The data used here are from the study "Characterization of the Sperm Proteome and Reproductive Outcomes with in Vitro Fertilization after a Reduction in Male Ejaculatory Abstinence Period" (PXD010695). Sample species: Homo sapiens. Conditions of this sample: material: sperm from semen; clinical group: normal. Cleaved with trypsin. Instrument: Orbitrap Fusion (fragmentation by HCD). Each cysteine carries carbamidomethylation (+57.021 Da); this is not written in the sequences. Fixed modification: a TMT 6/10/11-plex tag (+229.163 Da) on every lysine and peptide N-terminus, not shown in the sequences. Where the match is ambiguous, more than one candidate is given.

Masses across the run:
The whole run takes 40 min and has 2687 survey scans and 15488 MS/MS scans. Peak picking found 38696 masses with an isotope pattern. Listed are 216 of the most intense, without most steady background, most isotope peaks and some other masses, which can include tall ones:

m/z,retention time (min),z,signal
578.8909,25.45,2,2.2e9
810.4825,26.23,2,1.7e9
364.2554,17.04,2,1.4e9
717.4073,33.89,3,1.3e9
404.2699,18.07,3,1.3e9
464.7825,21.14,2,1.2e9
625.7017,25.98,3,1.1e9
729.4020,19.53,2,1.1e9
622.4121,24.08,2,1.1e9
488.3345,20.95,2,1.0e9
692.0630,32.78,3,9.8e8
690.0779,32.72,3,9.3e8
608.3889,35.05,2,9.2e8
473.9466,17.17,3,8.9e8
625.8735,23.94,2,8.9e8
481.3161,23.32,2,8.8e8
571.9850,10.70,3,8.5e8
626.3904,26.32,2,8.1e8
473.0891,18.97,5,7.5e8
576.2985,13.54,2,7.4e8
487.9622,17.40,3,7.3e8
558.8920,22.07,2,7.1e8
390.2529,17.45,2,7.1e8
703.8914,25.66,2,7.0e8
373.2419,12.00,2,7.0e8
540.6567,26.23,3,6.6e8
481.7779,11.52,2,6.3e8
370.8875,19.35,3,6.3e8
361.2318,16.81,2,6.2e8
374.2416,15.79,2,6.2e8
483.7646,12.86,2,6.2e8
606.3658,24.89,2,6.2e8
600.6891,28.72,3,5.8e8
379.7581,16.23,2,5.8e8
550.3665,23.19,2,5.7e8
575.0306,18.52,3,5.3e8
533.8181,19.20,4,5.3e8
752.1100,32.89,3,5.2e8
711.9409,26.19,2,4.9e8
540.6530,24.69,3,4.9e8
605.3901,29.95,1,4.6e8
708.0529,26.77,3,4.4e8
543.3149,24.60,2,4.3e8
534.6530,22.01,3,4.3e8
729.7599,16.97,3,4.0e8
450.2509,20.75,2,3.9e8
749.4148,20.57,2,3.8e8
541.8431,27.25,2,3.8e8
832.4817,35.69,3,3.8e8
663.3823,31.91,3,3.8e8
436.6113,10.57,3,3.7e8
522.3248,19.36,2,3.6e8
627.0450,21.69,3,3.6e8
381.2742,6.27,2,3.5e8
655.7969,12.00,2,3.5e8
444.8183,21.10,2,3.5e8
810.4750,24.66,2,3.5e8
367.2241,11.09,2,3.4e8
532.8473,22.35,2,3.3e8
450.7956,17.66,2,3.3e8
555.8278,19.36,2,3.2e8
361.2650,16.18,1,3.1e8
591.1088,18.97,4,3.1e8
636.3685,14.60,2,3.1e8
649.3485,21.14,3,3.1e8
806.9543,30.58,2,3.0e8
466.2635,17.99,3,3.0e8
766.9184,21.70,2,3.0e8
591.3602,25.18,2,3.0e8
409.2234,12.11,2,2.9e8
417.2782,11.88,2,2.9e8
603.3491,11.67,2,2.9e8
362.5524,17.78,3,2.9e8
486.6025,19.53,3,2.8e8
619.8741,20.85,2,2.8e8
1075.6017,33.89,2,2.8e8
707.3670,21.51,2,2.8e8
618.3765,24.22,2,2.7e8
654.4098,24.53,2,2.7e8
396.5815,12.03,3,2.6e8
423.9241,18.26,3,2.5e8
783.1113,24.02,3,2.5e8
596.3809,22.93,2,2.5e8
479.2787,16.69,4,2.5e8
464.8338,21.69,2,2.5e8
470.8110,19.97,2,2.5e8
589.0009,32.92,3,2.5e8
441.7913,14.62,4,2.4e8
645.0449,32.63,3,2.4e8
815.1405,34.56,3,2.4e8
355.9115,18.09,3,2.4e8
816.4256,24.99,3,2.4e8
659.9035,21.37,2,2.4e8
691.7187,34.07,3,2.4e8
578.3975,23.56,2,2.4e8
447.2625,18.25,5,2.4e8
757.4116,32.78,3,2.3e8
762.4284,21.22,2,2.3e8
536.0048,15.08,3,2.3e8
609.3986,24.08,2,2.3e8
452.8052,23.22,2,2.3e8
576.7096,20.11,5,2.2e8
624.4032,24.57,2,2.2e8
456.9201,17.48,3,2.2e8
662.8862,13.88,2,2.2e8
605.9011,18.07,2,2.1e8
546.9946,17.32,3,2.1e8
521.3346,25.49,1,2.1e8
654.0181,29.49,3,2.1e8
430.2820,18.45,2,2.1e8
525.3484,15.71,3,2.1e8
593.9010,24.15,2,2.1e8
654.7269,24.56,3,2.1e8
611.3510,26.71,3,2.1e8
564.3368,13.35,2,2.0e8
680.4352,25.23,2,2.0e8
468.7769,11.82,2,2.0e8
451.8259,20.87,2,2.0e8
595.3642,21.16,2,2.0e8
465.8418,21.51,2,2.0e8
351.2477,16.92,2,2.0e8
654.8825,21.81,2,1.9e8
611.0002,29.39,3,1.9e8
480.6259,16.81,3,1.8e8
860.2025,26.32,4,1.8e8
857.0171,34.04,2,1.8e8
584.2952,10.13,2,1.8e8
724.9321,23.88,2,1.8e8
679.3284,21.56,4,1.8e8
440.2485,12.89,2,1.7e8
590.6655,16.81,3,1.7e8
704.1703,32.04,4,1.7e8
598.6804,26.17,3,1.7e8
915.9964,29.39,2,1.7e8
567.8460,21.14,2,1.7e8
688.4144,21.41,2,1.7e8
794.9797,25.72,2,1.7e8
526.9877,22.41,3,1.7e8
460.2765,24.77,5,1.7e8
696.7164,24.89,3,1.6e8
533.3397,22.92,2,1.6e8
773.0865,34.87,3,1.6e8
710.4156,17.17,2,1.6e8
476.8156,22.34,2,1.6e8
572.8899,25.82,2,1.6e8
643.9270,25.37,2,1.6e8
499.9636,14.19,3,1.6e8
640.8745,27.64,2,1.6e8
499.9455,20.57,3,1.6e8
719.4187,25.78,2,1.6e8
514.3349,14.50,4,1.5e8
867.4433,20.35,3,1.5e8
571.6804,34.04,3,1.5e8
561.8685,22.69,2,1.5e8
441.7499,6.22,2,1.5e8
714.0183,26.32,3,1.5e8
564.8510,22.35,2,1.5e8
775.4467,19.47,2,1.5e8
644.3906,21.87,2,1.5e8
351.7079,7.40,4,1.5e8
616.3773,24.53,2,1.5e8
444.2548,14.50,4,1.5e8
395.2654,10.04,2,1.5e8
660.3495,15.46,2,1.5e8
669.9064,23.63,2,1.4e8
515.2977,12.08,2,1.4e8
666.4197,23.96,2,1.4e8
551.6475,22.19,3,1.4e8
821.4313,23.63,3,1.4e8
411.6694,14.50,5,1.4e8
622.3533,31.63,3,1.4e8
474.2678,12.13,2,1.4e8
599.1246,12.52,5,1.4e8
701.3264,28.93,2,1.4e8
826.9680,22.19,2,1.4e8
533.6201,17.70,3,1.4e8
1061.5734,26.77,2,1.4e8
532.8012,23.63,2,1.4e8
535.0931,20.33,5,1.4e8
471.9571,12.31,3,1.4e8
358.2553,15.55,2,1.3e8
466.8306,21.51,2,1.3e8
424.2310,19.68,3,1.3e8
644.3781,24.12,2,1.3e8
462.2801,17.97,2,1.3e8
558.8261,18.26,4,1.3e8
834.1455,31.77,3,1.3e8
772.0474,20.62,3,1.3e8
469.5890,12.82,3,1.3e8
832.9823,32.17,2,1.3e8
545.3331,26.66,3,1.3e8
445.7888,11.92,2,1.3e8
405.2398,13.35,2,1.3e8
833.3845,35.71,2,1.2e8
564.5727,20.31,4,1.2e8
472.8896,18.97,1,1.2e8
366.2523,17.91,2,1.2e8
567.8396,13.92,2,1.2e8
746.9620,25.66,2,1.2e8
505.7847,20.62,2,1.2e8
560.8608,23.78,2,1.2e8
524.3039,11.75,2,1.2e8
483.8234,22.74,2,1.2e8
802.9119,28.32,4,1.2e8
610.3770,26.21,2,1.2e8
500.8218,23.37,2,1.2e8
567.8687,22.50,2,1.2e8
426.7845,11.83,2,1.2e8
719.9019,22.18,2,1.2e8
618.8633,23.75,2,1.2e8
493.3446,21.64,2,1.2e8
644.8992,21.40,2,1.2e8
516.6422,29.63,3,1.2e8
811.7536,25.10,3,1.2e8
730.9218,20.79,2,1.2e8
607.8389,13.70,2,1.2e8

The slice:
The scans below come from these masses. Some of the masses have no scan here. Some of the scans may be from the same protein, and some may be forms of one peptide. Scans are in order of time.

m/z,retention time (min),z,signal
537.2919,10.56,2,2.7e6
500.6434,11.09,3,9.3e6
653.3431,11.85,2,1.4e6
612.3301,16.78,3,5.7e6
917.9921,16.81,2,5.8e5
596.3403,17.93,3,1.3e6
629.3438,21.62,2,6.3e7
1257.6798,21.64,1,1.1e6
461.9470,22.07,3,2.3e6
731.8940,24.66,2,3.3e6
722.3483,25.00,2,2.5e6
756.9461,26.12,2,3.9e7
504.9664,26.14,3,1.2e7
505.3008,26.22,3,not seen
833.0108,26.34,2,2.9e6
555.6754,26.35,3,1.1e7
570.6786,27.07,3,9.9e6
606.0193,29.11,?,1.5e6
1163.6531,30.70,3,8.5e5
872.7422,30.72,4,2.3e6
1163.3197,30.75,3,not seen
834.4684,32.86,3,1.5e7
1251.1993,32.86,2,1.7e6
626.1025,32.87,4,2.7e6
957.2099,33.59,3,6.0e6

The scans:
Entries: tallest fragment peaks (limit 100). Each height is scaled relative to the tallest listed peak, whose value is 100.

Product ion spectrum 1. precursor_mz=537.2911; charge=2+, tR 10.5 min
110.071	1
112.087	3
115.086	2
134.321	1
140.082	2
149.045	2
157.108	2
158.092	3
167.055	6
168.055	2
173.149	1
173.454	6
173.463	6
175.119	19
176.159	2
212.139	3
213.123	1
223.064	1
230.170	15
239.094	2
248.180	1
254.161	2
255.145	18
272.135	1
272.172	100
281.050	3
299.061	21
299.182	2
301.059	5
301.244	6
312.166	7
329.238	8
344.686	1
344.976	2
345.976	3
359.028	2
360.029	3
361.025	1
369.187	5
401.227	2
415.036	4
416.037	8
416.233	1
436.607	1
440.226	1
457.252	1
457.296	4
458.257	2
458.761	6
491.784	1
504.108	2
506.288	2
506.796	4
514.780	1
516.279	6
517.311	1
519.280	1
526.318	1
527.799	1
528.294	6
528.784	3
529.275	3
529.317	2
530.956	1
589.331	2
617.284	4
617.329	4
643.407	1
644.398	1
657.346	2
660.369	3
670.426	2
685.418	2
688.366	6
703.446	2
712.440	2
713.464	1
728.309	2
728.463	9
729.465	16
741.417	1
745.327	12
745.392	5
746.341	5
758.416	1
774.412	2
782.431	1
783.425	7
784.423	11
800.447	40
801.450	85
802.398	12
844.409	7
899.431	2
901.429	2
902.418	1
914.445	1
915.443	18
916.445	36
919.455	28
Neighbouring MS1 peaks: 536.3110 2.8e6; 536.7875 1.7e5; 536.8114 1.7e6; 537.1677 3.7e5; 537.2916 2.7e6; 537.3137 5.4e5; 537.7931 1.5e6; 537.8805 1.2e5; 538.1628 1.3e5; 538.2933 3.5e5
Best candidate: VQCAGGPR (99%)
Source protein: Serine/threonine-protein phosphatase 6 regulatory subunit 1 (PPP6R1, Q9UPN7)
Explained peaks: 272.172 [y2], 175.119 [y1], 255.145 [y2-NH3], 230.170 [cleaved tag], 802.398 [b6], 745.327 [y7], 329.238 [b1], 312.166 [y3-NH3], 688.366 [b4], 301.244 [a1], 528.294 [prec-H2O 2+], 369.187 [y4-NH3], 745.392 [b5], 457.296 [b2], 617.329 [b3], 617.284 [y6], 528.784 [prec-NH3 2+], 158.092 [y1-NH3], 112.087 [immonium R-NH3], 660.369 [a4], 728.309 [y7-NH3], 157.108 [y1-H2O], 774.412 [a6], 254.161 [y2-H2O], 589.331 [a3], 457.252 [y5], 440.226 [y5-NH3]

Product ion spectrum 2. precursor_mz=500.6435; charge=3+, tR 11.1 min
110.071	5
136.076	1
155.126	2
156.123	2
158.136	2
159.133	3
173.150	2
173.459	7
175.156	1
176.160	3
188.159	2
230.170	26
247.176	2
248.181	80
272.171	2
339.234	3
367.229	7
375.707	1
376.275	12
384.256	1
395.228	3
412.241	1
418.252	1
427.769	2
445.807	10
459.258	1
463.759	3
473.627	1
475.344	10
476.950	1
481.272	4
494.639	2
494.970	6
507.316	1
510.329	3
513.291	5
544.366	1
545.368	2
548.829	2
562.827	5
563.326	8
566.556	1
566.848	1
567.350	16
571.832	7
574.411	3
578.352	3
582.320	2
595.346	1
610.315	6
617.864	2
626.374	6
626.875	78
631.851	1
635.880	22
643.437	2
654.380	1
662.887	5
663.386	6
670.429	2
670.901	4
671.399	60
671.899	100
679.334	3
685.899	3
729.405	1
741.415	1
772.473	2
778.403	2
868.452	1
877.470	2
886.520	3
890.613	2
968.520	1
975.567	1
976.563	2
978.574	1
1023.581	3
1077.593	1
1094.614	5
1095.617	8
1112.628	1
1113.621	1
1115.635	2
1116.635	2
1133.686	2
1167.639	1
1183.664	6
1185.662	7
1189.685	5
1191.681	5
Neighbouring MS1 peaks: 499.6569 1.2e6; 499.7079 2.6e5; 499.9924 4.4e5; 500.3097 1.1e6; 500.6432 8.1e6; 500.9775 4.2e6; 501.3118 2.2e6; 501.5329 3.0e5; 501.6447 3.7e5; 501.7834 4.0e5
Best candidate: unassigned

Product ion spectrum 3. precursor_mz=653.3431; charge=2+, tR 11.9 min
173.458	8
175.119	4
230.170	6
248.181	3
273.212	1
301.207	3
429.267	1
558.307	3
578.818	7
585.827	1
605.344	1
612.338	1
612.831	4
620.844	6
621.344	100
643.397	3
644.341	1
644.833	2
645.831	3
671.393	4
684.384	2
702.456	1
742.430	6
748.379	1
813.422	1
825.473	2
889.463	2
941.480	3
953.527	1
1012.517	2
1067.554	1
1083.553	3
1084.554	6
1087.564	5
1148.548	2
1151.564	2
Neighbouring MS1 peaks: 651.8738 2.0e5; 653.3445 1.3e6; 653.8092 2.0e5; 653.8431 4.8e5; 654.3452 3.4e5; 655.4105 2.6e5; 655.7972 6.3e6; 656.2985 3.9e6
Best candidate: AQEIAM(+15.99)QNR (90%)
Source protein: Methylcrotonoyl-CoA carboxylase beta chain, mitochondrial (MCCC2, Q9HCC0)
Explained peaks: 621.344 [prec-CH4SO 2+], 742.430 [b5], 230.170 [cleaved tag], 671.393 [b4], 175.119 [y1], 558.307 [b3], 301.207 [b1], 643.397 [a4], 941.480 [y8-CH4SO], 684.384 [y6-CH4SO], 825.473 [b6-CH4SO], 644.833 [prec-NH3 2+], 889.463 [b6], 813.422 [y7-CH4SO], 273.212 [a1], 748.379 [y6], 953.527 [b7-CH4SO], 429.267 [b2], 644.341 [prec-H2O 2+]

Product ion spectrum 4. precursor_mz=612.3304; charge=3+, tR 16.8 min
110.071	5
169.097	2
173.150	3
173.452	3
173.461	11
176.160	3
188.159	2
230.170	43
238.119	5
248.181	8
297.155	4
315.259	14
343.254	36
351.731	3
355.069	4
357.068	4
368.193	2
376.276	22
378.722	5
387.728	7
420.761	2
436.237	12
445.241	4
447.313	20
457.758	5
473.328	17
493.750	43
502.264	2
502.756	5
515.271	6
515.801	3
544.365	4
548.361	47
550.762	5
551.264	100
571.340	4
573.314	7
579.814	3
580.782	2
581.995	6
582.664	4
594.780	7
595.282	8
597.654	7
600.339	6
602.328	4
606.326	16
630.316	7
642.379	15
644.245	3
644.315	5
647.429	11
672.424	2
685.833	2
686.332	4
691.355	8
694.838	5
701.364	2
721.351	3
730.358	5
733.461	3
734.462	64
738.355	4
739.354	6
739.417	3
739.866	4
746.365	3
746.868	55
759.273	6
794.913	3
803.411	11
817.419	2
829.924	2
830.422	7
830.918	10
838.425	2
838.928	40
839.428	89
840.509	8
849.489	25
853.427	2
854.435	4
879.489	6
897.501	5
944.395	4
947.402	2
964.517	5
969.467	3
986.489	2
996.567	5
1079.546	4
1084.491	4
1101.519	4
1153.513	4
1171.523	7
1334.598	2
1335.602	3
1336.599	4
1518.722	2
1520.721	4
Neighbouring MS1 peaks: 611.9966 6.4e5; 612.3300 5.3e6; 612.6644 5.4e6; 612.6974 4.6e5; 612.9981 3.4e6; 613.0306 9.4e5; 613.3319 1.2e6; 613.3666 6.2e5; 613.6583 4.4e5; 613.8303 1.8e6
Best candidate: LPCRDDDSVTAK (99%)
Source protein: ARF GTPase-activating protein GIT2 (GIT2, Q14161)
Explained peaks: 551.264 [b7 2+], 734.462 [y5], 746.868 [y11 2+], 548.361 [y3], 230.170 [cleaved tag], 493.750 [b6 2+], 343.254 [b1], 849.489 [y6], 376.276 [y1], 447.313 [y2], 606.326 [prec-H2O 3+], 315.259 [a1], 436.237 [b5 2+], 647.429 [y4], 595.282 [b8 2+ iso1], 594.780 [b8 2+], 1171.523 [b8-NH3], 759.273 [int PCRDDD], 600.339 [b3], 730.358 [b11 2+], 694.838 [b10 2+], 964.517 [y7], 644.315 [b9 2+], 378.722 [b4 2+], 1079.546 [y8], 1084.491 [b7-NH3], 854.435 [b5-NH3], 686.332 [b10-H2O 2+ iso1], 1101.519 [b7], 738.355 [y11-NH3 2+], 969.467 [b6-NH3], 721.351 [b11-H2O 2+], 644.245 [int PCRDD], 739.417 [b4-NH3], 685.833 [b10-H2O 2+], 986.489 [b6]
Apparently also in the isolation window: AQAAAPASVPAQAPK, 3+, precursor 612.70. Ions: 473.328 [y2], 544.365 [y3], 571.340 [b4], 642.379 [b5], 672.424 [y4], 840.509 [y6], 897.501 [b8], 996.567 [b9]

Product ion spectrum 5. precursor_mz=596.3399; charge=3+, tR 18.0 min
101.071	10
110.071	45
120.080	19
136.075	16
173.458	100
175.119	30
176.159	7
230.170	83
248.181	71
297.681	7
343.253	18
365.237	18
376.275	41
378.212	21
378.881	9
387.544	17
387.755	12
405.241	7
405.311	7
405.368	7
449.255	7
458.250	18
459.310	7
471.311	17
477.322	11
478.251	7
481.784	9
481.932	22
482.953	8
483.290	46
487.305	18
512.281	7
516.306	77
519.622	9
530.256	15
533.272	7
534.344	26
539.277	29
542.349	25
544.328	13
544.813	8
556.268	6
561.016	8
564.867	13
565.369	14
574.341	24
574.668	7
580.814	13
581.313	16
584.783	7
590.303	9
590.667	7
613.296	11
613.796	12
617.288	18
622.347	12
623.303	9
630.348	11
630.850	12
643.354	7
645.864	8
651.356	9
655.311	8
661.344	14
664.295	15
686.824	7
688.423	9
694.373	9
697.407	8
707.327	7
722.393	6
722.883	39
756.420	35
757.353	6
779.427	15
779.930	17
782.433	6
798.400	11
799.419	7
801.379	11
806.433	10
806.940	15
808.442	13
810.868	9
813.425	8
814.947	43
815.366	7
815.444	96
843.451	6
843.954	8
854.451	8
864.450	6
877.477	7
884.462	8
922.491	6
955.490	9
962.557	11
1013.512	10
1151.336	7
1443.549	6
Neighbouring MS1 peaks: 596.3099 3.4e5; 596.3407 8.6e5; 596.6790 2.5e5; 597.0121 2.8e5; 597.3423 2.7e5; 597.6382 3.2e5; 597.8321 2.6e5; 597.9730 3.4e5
Best candidate: LGSGPDGAEEIKR (99%)
Source protein: Ribosomal protein S6 kinase alpha-1 (RPS6KA1, Q15418)
Explained peaks: 230.170 [cleaved tag], 516.306 [y7 2+], 722.883 [y12 2+], 756.420 [b6], 175.119 [y1], 343.253 [b1], 487.305 [b3], 806.940 [b12 2+], 544.328 [b4], 622.347 [y9 2+], 387.755 [y4 2+], 1013.512 [b9], 694.373 [y11 2+], 884.462 [b8], 813.425 [b7], 590.667 [prec-NH3 3+], 459.310 [a3]

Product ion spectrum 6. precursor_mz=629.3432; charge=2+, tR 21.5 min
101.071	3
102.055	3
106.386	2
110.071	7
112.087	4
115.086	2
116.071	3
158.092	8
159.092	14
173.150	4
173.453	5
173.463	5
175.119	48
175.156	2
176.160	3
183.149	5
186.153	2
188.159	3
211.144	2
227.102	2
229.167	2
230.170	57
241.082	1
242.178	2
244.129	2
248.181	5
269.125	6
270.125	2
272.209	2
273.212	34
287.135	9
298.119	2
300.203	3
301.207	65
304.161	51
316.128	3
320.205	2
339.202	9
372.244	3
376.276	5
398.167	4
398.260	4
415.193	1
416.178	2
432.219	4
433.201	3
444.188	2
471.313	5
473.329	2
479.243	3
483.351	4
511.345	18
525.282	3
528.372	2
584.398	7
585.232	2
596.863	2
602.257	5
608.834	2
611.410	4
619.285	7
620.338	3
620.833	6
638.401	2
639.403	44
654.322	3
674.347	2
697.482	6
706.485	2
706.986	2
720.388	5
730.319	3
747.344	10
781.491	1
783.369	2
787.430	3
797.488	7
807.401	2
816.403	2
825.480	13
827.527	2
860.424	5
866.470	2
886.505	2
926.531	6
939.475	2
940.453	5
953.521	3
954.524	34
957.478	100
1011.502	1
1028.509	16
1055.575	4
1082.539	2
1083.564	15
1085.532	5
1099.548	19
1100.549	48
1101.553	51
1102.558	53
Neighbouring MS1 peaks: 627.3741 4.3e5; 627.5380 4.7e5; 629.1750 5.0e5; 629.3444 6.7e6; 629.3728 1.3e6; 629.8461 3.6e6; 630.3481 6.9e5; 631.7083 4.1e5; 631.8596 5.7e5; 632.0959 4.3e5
Best candidate: APIQWEER (99%)
Source protein: Isocitrate dehydrogenase [NAD] subunit alpha, mitochondrial (IDH3A, P50213)
Explained peaks: 957.478 [y7], 301.207 [b1], 230.170 [cleaved tag], 304.161 [y2], 175.119 [y1], 639.403 [b4], 273.212 [a1], 954.524 [b6], 511.345 [b3], 1083.564 [b7], 159.092 [immonium W], 825.480 [b5], 747.344 [y5], 287.135 [y2-NH3], 339.202 [int PIQ], 158.092 [y1-NH3], 619.285 [y4], 797.488 [a5], 926.531 [a6], 620.833 [prec-NH3 2+], 860.424 [y6], 602.257 [y4-NH3], 940.453 [y7-NH3], 183.149 [int PI-CO], 1055.575 [a7], 483.351 [a3], 398.260 [b2], 611.410 [a4], 112.087 [immonium R-NH3], 730.319 [y5-NH3], 102.055 [immonium E], 654.322 [int PIQWE], 479.243 [y7 2+], 101.071 [immonium Q], 433.201 [y3], 316.128 [int WE], 620.338 [prec-H2O 2+], 525.282 [int PIQW], 783.369 [int PIQWEE], 416.178 [y3-NH3], 211.144 [int PI], 444.188 [int QWE], 939.475 [y7-H2O], 298.119 [int WE-H2O], 415.193 [y3-H2O]

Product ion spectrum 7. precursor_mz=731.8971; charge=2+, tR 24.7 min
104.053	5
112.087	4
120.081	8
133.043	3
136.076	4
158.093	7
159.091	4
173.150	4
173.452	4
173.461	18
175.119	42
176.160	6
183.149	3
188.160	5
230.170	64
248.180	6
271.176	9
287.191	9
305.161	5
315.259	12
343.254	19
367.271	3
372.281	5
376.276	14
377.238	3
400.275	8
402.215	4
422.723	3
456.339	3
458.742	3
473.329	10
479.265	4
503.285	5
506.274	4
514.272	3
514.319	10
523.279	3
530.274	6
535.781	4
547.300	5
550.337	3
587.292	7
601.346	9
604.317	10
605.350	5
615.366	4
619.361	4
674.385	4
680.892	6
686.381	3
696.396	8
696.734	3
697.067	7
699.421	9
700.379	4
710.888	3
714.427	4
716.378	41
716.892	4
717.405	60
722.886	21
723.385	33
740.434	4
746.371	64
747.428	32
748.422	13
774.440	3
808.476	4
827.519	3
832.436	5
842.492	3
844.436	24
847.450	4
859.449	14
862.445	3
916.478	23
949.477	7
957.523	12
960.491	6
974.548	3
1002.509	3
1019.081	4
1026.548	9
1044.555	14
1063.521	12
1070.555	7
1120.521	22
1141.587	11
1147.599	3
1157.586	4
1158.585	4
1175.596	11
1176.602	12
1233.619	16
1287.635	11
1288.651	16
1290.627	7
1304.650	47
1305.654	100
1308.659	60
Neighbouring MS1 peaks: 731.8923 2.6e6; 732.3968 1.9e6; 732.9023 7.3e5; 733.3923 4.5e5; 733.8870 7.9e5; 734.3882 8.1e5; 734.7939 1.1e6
Best candidate: GLNSDQLSMLR (99%)
Source protein: Signal transducer and activator of transcription 2 (STAT2, P52630)
Explained peaks: 230.170 [cleaved tag], 175.119 [y1], 716.378 [b5], 723.385 [prec-NH3 2+], 747.428 [y6], 844.436 [b6], 722.886 [prec-H2O 2+], 1044.555 [b8], 957.523 [b7], 1176.602 [y10], 1063.521 [y9], 1175.596 [b9], 514.319 [b3], 271.176 [y2-NH3], 601.346 [b4], 287.191 [b1], 1026.548 [b8-H2O], 400.275 [b2], 949.477 [y8], 158.093 [y1-NH3], 104.053 [immonium M], 372.281 [a2], 1158.585 [b9-H2O iso1], 402.215 [y3-NH3], 112.087 [immonium R-NH3], 1157.586 [b9-H2O], 619.361 [y5], 506.274 [y4], 422.723 [y7-H2O 2+], 862.445 [y7], 1147.599 [a9]
Apparently also in the isolation window: LCQDLGPGAFR, 2+, precursor 731.89. Ions: 503.285 [b2], 547.300 [y5], 604.317 [y6], 717.405 [y7], 746.371 [b4], 832.436 [y8], 859.449 [b5], 916.478 [b6], 960.491 [y9], 1070.555 [b8], 1120.521 [y10], 1141.587 [b9], 1288.651 [b10]

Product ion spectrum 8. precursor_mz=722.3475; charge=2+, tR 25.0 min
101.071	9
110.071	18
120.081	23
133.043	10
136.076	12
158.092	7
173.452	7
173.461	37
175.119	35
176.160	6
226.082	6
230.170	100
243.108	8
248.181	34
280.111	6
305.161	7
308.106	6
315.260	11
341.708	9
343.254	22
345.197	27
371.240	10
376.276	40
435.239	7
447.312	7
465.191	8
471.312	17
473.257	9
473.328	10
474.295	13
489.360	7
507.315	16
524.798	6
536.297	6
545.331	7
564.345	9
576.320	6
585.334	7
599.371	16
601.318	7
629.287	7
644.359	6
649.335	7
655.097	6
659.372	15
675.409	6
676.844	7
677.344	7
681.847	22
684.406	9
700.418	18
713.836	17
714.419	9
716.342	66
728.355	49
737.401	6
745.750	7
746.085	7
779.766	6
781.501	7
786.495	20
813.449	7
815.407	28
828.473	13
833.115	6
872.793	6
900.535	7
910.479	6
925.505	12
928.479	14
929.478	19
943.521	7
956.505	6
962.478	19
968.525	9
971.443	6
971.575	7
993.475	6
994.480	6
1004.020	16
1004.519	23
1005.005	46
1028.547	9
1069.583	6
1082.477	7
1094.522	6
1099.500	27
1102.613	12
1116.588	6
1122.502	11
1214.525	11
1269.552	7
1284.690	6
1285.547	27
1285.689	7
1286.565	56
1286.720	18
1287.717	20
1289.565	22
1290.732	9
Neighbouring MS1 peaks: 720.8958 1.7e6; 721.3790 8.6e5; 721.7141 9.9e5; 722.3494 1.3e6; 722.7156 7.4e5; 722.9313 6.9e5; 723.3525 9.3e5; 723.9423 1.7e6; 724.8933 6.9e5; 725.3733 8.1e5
Best candidate: DQQDVFCFR (99%)
Source protein: Signal transducer and activator of transcription 2 (STAT2, P52630)
Explained peaks: 230.170 [cleaved tag], 716.342 [b4], 728.355 [y5], 175.119 [y1], 815.407 [b5], 345.197 [b1], 1099.500 [y8], 120.081 [immonium F], 962.478 [b6], 713.836 [prec-NH3 2+], 1122.502 [b7], 133.043 [immonium C(cam)], 101.071 [immonium Q], 473.257 [b2], 465.191 [y3-NH3], 1082.477 [y8-NH3], 629.287 [y4], 305.161 [y2-NH3], 158.092 [y1-NH3], 601.318 [b3], 971.443 [y7]
Apparently also in the isolation window: LQQTQNQVDEVVDIM(+15.99)R, 3+, precursor 721.04. Ions: 435.239 [y3], 471.312 [b2], 599.371 [b3], 649.335 [y5], 700.418 [b4], 828.473 [b5]

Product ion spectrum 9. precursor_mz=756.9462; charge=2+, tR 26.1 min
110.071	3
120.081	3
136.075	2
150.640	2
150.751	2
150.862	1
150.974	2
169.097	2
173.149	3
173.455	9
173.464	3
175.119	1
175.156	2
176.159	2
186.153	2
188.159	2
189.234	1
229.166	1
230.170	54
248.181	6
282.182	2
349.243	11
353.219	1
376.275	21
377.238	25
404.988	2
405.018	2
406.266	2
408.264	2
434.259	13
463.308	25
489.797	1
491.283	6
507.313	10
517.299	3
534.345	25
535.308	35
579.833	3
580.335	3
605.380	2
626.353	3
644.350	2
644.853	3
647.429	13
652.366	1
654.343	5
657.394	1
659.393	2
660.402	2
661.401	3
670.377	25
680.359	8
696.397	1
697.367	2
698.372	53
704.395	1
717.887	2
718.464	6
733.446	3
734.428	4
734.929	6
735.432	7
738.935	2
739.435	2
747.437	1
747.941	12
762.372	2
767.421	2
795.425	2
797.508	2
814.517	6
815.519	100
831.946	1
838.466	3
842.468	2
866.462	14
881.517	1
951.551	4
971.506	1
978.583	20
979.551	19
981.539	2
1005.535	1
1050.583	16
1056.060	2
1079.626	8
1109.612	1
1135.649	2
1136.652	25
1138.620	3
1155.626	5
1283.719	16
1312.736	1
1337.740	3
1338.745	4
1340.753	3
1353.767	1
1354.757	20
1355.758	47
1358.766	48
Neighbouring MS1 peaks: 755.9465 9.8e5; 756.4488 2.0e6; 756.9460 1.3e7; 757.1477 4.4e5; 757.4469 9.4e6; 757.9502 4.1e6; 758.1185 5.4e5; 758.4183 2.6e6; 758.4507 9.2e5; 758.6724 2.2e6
Best candidate: FGTYPALASK (99%)
Source protein: Long-chain-fatty-acid--CoA ligase ACSBG2 (ACSBG2, Q5FVE4)
Explained peaks: 815.519 [y6], 230.170 [cleaved tag], 698.372 [b4], 535.308 [b3], 1136.652 [y9], 463.308 [y2], 534.345 [y3], 377.238 [b1], 670.377 [a4], 376.275 [y1], 978.583 [y7], 979.551 [b7], 1050.583 [b8], 866.462 [b6], 647.429 [y4], 434.259 [b2], 747.941 [prec-H2O 2+], 349.243 [a1], 507.313 [a3], 1079.626 [y8], 680.359 [b4-H2O], 718.464 [y5], 951.551 [a7], 838.466 [a6], 517.299 [b3-H2O], 120.081 [immonium F], 795.425 [b5], 797.508 [y6-H2O], 136.075 [immonium Y], 282.182 [int PAL], 408.264 [y6 2+], 169.097 [int PA], 406.266 [a2], 489.797 [y7 2+], 353.219 [int PALA]

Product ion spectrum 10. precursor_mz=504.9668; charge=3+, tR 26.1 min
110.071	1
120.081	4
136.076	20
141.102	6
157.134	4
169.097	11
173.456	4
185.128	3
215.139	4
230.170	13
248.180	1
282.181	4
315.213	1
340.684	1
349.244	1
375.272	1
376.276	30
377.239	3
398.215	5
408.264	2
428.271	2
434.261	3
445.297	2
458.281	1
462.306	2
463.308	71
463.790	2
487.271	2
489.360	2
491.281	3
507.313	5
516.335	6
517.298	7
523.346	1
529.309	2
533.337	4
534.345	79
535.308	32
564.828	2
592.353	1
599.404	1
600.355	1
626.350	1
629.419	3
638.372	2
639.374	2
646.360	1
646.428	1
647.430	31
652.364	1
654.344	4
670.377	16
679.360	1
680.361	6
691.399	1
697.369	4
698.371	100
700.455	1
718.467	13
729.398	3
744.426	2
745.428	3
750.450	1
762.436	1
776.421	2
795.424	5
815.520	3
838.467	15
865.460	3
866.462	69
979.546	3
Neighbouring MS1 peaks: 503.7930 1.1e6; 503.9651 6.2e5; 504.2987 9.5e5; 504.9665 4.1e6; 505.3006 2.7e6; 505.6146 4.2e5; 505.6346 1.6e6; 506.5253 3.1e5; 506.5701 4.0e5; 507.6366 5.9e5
The same neutral mass as scan 9, at another charge and at about the same time. Recurring here: scan 9's b7, y1, y2, y3, y4, y5, y6 and y6 2+.
Best candidate: FGTYPALASK (99%)
Source protein: Long-chain-fatty-acid--CoA ligase ACSBG2 (ACSBG2, Q5FVE4)
Explained peaks: 698.371 [b4], 534.345 [y3], 463.308 [y2], 866.462 [b6], 535.308 [b3], 647.430 [y4], 376.276 [y1], 136.076 [immonium Y], 670.377 [a4], 838.467 [a6], 718.467 [y5], 230.170 [cleaved tag], 169.097 [int PA], 517.298 [b3-H2O], 141.102 [int PA-CO], 516.335 [y3-H2O], 680.361 [b4-H2O], 507.313 [a3], 795.424 [b5], 120.081 [immonium F], 282.181 [int PAL], 157.134 [int AL-CO], 434.261 [b2], 377.239 [b1], 979.546 [b7], 185.128 [int AL], 629.419 [y4-H2O], 815.520 [y6], 408.264 [y6 2+], 445.297 [y2-H2O], 700.455 [y5-H2O], 349.244 [a1], 315.213 [y4-H2O 2+]

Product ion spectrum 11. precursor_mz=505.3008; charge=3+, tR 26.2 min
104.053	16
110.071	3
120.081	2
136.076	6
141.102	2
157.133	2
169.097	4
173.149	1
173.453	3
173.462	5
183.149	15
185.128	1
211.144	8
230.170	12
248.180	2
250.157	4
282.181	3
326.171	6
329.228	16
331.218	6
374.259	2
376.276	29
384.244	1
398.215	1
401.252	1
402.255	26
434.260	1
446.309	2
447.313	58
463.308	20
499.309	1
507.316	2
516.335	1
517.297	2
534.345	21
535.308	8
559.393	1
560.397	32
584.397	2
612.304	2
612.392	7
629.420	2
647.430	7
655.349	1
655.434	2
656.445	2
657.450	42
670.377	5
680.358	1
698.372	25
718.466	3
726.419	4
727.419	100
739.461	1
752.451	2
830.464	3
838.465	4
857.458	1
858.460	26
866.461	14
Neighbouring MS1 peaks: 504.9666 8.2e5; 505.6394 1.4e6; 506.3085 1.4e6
Best candidate: FGTYPALASK isolated at M+1 (99%)
Source protein: Long-chain-fatty-acid--CoA ligase ACSBG2 (ACSBG2, Q5FVE4)
Explained peaks: 376.276 [y1], 698.372 [b4], 534.345 [y3], 463.308 [y2], 866.461 [b6], 230.170 [cleaved tag], 535.308 [b3], 647.430 [y4], 136.076 [immonium Y], 670.377 [a4], 838.465 [a6], 718.466 [y5], 282.181 [int PAL], 120.081 [immonium F], 507.316 [a3], 517.297 [b3-H2O], 629.420 [y4-H2O], 680.358 [b4-H2O], 516.335 [y3-H2O], 434.260 [b2]

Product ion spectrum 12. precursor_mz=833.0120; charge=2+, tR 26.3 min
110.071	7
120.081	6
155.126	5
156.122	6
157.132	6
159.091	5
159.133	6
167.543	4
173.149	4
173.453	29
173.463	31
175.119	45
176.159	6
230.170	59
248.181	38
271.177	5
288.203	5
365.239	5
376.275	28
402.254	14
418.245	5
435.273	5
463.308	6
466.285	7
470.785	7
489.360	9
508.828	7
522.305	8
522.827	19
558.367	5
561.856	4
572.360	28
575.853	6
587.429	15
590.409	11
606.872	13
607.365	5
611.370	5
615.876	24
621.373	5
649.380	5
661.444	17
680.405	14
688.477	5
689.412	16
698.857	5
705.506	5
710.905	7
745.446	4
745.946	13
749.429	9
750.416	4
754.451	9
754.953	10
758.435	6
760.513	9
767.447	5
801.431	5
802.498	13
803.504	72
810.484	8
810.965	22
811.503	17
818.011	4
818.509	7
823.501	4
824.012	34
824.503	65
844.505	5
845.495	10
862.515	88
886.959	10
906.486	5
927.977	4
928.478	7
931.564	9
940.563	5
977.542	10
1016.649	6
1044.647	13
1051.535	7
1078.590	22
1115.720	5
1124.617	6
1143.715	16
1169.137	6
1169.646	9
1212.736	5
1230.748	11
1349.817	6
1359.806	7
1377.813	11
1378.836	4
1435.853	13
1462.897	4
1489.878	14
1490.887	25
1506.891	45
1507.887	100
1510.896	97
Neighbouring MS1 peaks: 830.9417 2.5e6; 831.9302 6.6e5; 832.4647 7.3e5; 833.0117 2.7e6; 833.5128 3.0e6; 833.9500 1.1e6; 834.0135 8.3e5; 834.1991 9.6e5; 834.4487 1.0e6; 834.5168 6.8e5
Best candidate: KTDQLVSFLR (99%)
Source protein: Serine/threonine-protein phosphatase 6 regulatory subunit 1 (PPP6R1, Q9UPN7)
Explained peaks: 862.515 [y7], 803.504 [b3], 824.503 [prec-NH3 2+], 230.170 [cleaved tag], 175.119 [y1], 824.012 [prec-H2O 2+], 572.360 [b6 2+], 1490.887 [b9], 615.876 [b7 2+], 1078.590 [y9], 522.827 [b5 2+], 1143.715 [b6], 689.412 [b8 2+], 587.429 [b1], 680.405 [b8-H2O 2+], 606.872 [b7-H2O 2+], 1044.647 [b5], 1377.813 [b8], 1230.748 [b7], 977.542 [y8], 845.495 [y7-NH3], 931.564 [b4], 522.305 [y4], 1359.806 [b8-H2O], 1016.649 [a5], 120.081 [immonium F], 1349.817 [a8], 418.245 [y3-NH3], 607.365 [b7-NH3 2+], 844.505 [y7-H2O], 288.203 [y2], 271.177 [y2-NH3], 435.273 [y3], 621.373 [y5], 1115.720 [a6], 688.477 [b2], 1212.736 [b7-H2O], 1462.897 [a9]

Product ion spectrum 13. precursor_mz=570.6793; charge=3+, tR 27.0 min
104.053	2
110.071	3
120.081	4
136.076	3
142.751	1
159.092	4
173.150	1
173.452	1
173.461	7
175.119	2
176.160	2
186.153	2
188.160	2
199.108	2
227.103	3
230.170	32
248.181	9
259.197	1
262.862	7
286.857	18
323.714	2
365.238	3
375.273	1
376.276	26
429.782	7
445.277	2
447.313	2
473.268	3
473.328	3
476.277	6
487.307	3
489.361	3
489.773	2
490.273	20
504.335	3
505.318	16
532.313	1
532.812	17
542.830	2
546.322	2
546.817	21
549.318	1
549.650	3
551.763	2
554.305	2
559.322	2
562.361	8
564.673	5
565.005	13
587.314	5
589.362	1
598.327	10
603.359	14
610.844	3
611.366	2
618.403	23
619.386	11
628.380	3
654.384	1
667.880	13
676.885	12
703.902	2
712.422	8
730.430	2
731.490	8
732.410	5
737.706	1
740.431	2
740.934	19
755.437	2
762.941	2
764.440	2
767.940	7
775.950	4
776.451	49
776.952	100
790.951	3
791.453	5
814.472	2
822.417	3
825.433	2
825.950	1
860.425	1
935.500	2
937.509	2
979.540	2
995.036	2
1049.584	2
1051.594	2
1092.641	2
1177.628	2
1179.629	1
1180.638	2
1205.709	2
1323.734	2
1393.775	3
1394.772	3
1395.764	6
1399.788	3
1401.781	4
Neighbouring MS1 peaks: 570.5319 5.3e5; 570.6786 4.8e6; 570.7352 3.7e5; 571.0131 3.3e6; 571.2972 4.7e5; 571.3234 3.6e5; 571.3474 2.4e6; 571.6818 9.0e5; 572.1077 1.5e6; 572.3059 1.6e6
Best candidate: FATIYGPLLEK (55%) or none of these (45%)
Source protein: Putative nucleosome assembly protein 1-like 6 (NAP1L6P, A6NFF2), if the peptide is right
Explained peaks: 230.170 [cleaved tag], 376.276 [y1], 618.403 [y3], 505.318 [y2], 565.005 [prec-NH3 3+], 731.490 [y4], 564.673 [prec-H2O 3+], 120.081 [immonium F], 136.076 [immonium Y], 487.307 [y2-H2O], 1092.641 [b8], 979.540 [b7], 1205.709 [b9], 549.318 [b3]

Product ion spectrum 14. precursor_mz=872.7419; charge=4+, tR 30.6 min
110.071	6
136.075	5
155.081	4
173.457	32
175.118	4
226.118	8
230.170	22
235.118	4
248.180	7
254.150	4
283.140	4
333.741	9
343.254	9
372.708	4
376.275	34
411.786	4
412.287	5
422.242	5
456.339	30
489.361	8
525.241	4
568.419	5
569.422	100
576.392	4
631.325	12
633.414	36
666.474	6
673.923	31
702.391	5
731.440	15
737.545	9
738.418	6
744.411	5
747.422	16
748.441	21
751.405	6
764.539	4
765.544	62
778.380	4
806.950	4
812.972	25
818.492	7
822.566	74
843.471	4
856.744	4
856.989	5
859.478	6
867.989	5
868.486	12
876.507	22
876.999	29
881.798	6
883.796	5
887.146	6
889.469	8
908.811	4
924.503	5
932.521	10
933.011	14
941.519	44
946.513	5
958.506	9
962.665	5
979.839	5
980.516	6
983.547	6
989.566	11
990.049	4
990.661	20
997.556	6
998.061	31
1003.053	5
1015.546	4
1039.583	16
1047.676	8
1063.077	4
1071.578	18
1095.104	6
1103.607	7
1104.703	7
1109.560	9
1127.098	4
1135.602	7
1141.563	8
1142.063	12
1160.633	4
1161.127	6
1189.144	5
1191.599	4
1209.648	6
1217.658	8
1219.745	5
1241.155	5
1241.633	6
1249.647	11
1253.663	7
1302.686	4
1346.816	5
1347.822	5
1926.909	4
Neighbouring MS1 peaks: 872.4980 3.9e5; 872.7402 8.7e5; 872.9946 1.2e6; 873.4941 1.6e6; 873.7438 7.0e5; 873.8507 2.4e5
Best candidate: LILPVGPAGGNQM(+15.99)LEQYDKLQDGSIK (99%)
Source protein: Protein-L-isoaspartate(D-aspartate) O-methyltransferase (PCMT1, P22061)
Explained peaks: 569.422 [b3], 822.566 [b6], 765.544 [b5], 941.519 [y12 2+], 633.414 [y4], 376.275 [y1], 998.061 [y13 2+], 673.923 [y8 2+], 456.339 [b2], 876.999 [y11 2+], 812.972 [y10 2+], 876.507 [y6], 230.170 [cleaved tag], 748.441 [y5], 990.661 [b8], 1071.578 [y14 2+], 1039.583 [y14-CH4SO 2+], 731.440 [y9 2+], 933.011 [y12-NH3 2+], 868.486 [prec-NH3 4+], 1249.647 [y18 2+], 932.521 [y12-H2O 2+], 737.545 [a5], 343.254 [b1], 889.469 [y20 3+], 489.361 [y2], 1047.676 [b9], 1217.658 [y18-CH4SO 2+], 226.118 [int GPA], 1104.703 [b10], 1135.602 [y15 2+], 1103.607 [y15-CH4SO 2+], 859.478 [y6-NH3], 666.474 [b4], 422.242 [int PVGPA], 867.989 [y11-H2O 2+], 962.665 [a8], 856.989 [prec-CH4SO 4+ iso1], 136.075 [immonium Y], 155.081 [int GP], 856.744 [prec-CH4SO 4+], 576.392 [y3], 525.241 [int PAGGNQ], 254.150 [int PVG], 283.140 [int GPAG], 1127.098 [y15-NH3 2+]

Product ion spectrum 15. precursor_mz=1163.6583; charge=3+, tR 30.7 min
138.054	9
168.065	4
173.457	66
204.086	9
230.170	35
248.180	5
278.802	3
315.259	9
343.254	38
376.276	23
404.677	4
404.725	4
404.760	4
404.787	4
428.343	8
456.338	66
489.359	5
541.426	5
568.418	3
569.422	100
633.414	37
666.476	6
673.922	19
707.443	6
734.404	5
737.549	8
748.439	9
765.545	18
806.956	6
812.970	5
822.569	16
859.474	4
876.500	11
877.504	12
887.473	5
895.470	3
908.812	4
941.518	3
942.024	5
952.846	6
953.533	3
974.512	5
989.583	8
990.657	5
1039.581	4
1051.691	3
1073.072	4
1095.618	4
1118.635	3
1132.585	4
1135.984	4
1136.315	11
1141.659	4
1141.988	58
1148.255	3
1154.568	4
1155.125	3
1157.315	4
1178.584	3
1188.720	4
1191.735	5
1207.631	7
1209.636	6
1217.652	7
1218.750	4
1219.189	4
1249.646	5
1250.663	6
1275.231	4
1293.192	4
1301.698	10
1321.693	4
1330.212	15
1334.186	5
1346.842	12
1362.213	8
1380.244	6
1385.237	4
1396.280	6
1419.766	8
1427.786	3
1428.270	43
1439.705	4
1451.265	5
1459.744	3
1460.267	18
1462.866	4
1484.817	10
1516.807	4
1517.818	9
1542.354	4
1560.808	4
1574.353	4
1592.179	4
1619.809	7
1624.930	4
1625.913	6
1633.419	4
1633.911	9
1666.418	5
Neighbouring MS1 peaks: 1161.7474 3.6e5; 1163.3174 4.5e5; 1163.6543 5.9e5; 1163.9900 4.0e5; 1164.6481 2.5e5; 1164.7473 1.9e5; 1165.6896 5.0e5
Best candidate: LILPVGPAGGNQM(+15.99)LEQYDKLQDGSIK isolated at M+1 (99%)
Source protein: Protein-L-isoaspartate(D-aspartate) O-methyltransferase (PCMT1, P22061)
Explained peaks: 569.422 [b3], 456.338 [b2], 1141.988 [prec-CH4SO 3+], 1428.270 [b22 2+], 343.254 [b1], 633.414 [y4], 230.170 [cleaved tag], 376.276 [y1], 673.922 [y8 2+], 765.545 [b5], 1460.267 [y23 2+], 822.569 [b6], 1330.212 [y21-CH4SO 2+], 1346.842 [y8], 877.504 [y6 iso1], 876.500 [y6], 1484.817 [y24-CH4SO 2+], 315.259 [a1], 748.439 [y5], 1362.213 [y21 2+], 989.583 [y7], 428.343 [a2], 737.549 [a5], 1419.766 [b22-NH3 2+], 1217.652 [y18-CH4SO 2+], 666.476 [b4], 1451.265 [y23-H2O 2+], 489.359 [y2], 942.024 [y12 2+ iso1], 990.657 [b8], 812.970 [y10 2+], 541.426 [a3], 1249.646 [y18 2+], 1516.807 [y24 2+], 1624.930 [y10], 859.474 [y6-NH3], 1157.315 [prec-H2O 3+], 1218.750 [b11], 941.518 [y12 2+]

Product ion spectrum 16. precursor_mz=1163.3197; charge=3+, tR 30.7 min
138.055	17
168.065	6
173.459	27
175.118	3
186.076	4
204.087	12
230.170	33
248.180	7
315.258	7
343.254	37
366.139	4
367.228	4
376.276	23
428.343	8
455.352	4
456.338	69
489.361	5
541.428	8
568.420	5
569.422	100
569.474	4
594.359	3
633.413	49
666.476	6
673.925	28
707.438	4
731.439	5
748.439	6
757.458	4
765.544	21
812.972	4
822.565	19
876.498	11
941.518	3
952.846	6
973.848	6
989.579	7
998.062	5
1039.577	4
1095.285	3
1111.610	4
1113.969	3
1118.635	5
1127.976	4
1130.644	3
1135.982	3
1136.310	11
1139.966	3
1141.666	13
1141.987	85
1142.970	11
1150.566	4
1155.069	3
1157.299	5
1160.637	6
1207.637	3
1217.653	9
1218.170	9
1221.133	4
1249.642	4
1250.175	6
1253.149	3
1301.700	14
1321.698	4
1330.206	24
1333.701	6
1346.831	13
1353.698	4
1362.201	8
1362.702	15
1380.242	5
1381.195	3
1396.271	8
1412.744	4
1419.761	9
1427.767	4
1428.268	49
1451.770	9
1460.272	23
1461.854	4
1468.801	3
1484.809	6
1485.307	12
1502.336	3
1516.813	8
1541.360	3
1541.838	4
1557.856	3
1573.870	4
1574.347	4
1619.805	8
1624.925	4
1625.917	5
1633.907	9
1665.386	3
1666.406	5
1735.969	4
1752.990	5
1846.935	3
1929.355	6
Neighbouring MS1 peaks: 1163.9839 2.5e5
The same neutral mass as scan 14, in a different charge state and at about the same time. Recurring here: scan 14's y5, y6, y8 2+, y9 2+, y10 2+, y12 2+, y13 2+ and y18 2+.
Best candidate: LILPVGPAGGNQM(+15.99)LEQYDKLQDGSIK (99%)
Source protein: Protein-L-isoaspartate(D-aspartate) O-methyltransferase (PCMT1, P22061)
Explained peaks: 569.422 [b3], 1141.987 [prec-CH4SO 3+], 456.338 [b2], 1428.268 [b22 2+], 633.413 [y4], 343.254 [b1], 230.170 [cleaved tag], 673.925 [y8 2+], 1330.206 [y21-CH4SO 2+], 1460.272 [y23 2+], 376.276 [y1], 765.544 [b5], 822.565 [b6], 1362.702 [y21 2+ iso1], 1301.700 [y20-CH4SO 2+], 1346.831 [y8], 1485.307 [y24-CH4SO 2+ iso1], 876.498 [y6], 1451.770 [y23-NH3 2+], 1419.761 [b22-NH3 2+], 1217.653 [y18-CH4SO 2+], 1516.813 [y24 2+], 428.343 [a2], 541.428 [a3], 1362.201 [y21 2+], 989.579 [y7], 315.258 [a1], 666.476 [b4], 973.848 [y23 3+], 1484.809 [y24-CH4SO 2+], 1333.701 [y20 2+], 1250.175 [b19 2+], 748.439 [y5], 731.439 [y9 2+], 1752.990 [y11], 998.062 [y13 2+], 489.361 [y2], 1625.917 [y10 iso1], 1249.642 [y18 2+], 1735.969 [b15], 812.972 [y10 2+], 1461.854 [y9], 1353.698 [y21-NH3 2+], 1221.133 [y17 2+], 1624.925 [y10], 941.518 [y12 2+]

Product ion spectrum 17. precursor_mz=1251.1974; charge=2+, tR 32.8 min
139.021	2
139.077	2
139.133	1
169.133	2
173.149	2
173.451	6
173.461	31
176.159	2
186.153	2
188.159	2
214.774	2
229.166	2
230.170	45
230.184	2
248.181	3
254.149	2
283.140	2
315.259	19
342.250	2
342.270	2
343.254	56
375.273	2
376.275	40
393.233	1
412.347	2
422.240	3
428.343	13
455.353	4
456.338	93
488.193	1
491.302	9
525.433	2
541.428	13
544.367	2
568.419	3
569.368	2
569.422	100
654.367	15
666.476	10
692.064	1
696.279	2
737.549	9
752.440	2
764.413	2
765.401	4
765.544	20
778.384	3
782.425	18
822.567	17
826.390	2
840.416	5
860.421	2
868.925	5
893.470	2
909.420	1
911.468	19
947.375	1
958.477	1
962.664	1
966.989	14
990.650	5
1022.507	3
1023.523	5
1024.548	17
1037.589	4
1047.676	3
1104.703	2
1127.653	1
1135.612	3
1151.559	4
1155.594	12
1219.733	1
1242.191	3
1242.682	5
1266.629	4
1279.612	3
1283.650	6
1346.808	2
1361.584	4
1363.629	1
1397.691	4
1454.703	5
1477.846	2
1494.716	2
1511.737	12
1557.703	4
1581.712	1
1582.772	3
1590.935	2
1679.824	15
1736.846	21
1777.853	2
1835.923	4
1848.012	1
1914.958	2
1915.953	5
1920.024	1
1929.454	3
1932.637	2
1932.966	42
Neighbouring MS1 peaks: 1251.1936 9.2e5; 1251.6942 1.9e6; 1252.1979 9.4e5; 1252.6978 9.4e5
Against scan 16, the neutral mass is about 986.56 Da lighter. Shared peaks include that scan's b1, b2, b3, b4, b5, b6 and y1. Shifted by that mass, divided by the ion's charge: that scan's y20 2+ to 840.416 (y13 2+ here), y21 2+ to 868.925 (y14 2+ here), y23 2+ to 966.989 (y16 2+ here), y24 2+ to 1023.523 (y17 2+ here).
Best candidate: LILPVGPAGGNQMLEQYDK (99%)
Source protein: Protein-L-isoaspartate(D-aspartate) O-methyltransferase (PCMT1, P22061)
Explained peaks: 569.422 [b3], 456.338 [b2], 343.254 [b1], 230.170 [cleaved tag], 1932.966 [y16], 376.275 [y1], 1736.846 [y14], 765.544 [b5], 315.259 [a1], 911.468 [y5], 782.425 [y4], 822.567 [b6], 1024.548 [y6], 1679.824 [y13], 654.367 [y3], 966.989 [y16 2+], 428.343 [a2], 541.428 [a3], 1155.594 [y7], 1511.737 [y11], 666.476 [b4], 491.302 [y2], 737.549 [a5], 1283.650 [y8], 1915.953 [y16-NH3], 1242.682 [prec-NH3 2+], 868.925 [y14 2+], 1023.523 [y17 2+], 840.416 [y13 2+], 990.650 [b8], 1454.703 [y10], 765.401 [y4-NH3], 1397.691 [y9], 1835.923 [y15], 1266.629 [y8-NH3], 1582.772 [y12], 1047.676 [b9], 422.240 [int PVGPA], 1242.191 [prec-H2O 2+], 764.413 [y4-H2O], 1477.846 [b13], 1914.958 [y16-H2O], 1346.808 [b12], 1494.716 [y11-NH3], 1590.935 [b14], 283.140 [int GPAG], 1104.703 [b10], 254.149 [int PVG], 860.421 [y14-NH3 2+], 962.664 [a8], 958.477 [y16-NH3 2+], 1848.012 [b16]

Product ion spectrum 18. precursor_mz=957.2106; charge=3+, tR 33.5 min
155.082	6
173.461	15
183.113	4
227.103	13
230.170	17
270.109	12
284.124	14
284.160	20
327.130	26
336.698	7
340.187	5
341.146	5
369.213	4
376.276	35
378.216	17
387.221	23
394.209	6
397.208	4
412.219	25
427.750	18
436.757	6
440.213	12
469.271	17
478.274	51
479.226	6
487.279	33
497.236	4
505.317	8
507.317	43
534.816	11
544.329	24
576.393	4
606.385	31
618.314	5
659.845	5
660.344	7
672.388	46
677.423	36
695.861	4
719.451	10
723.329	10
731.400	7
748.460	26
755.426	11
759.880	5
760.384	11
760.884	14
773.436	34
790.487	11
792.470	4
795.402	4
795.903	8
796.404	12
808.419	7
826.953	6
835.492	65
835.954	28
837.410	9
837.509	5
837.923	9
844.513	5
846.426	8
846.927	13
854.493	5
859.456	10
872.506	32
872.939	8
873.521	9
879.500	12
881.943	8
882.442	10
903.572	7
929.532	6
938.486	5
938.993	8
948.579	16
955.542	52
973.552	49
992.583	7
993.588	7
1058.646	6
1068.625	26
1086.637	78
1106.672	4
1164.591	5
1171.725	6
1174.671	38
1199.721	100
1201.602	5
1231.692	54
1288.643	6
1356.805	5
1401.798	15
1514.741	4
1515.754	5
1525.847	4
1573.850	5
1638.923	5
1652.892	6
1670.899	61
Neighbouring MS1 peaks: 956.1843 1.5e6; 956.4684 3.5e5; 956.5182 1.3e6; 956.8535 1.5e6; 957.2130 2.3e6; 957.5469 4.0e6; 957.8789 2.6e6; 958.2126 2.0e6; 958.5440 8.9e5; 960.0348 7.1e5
Best candidate: TGGVQTVTLIPGDGIGPEISAAVMK (99%)
Source protein: Isocitrate dehydrogenase [NAD] subunit alpha, mitochondrial (IDH3A, P50213)
Explained peaks: 1199.721 [b10], 1086.637 [b9], 835.492 [y6], 1670.899 [y15], 1231.692 [y10], 955.542 [b8-H2O], 973.552 [b8], 672.388 [b5], 507.317 [y2], 1174.671 [y9], 677.423 [y4], 376.276 [y1], 773.436 [b6], 872.506 [b7], 606.385 [y3], 835.954 [y15 2+], 748.460 [y5], 327.130 [int PGDG], 1068.625 [b9-H2O], 544.329 [b4], 230.170 [cleaved tag], 948.579 [y7], 1401.798 [y12], 284.124 [int GPE], 227.103 [int PE], 440.213 [int PGDGI], 270.109 [int PGD], 755.426 [b6-H2O], 1058.646 [a9], 155.082 [int PG], 826.953 [y15-H2O 2+], 1171.725 [a10], 1652.892 [y15-H2O], 1638.923 [b15], 844.513 [a7], 1573.850 [y14], 854.493 [b7-H2O], 340.187 [int PEI], 1525.847 [b14], 397.208 [int IGPE], 497.236 [int PGDGIG]

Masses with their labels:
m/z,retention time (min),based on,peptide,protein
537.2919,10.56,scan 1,VQCAGGPR,PPP6R1
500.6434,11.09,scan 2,unknown,-
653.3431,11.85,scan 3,AQEIAM(+15.99)QNR,MCCC2
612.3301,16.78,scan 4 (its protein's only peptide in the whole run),LPCRDDDSVTAK,GIT2 (rests on one peptide)
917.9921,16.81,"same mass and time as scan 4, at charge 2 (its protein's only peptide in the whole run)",LPCRDDDSVTAK,GIT2 (rests on one peptide)
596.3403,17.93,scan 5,LGSGPDGAEEIKR,RPS6KA1
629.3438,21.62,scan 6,APIQWEER,IDH3A
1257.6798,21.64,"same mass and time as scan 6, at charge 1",APIQWEER,IDH3A
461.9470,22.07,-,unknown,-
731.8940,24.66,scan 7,GLNSDQLSMLR,STAT2
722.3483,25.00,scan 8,DQQDVFCFR,STAT2
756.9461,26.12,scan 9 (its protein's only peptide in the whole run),FGTYPALASK,ACSBG2 (rests on one peptide)
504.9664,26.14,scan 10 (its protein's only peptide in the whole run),FGTYPALASK,ACSBG2 (rests on one peptide)
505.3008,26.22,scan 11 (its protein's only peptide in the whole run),FGTYPALASK isolated at M+1,ACSBG2 (rests on one peptide)
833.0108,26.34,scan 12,KTDQLVSFLR,PPP6R1
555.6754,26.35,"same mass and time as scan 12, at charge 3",KTDQLVSFLR,PPP6R1
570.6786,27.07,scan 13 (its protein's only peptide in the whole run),FATIYGPLLEK (uncertain),"NAP1L6P, if the peptide is right (rests on one peptide)"
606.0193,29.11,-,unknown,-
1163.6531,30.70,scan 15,LILPVGPAGGNQM(+15.99)LEQYDKLQDGSIK isolated at M+1,PCMT1
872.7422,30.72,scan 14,LILPVGPAGGNQM(+15.99)LEQYDKLQDGSIK,PCMT1
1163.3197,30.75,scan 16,LILPVGPAGGNQM(+15.99)LEQYDKLQDGSIK,PCMT1
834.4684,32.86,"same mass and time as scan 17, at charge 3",LILPVGPAGGNQMLEQYDK,PCMT1
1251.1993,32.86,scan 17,LILPVGPAGGNQMLEQYDK,PCMT1
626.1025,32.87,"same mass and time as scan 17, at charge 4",LILPVGPAGGNQMLEQYDK,PCMT1
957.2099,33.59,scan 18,TGGVQTVTLIPGDGIGPEISAAVMK,IDH3A

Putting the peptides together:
- Scans 1 and 12: 2 peptides of Serine/threonine-protein phosphatase 6 regulatory subunit 1 (PPP6R1, Q9UPN7). These scans cover residues 135-144 and 453-460 of its 881 residues.
- Scans 6 and 18: 2 peptides of Isocitrate dehydrogenase [NAD] subunit alpha, mitochondrial (IDH3A, P50213). These scans cover residues 28-52 and 59-66 of its 366 residues.
- Scans 7 and 8: 2 peptides of Signal transducer and activator of transcription 2 (STAT2, P52630). These scans cover residues 168-176 and 511-521 of its 851 residues.
- Scans 14, 15, 16 and 17: 2 peptides of Protein-L-isoaspartate(D-aspartate) O-methyltransferase (PCMT1, P22061). These scans cover residues 179-204 of its 227 residues.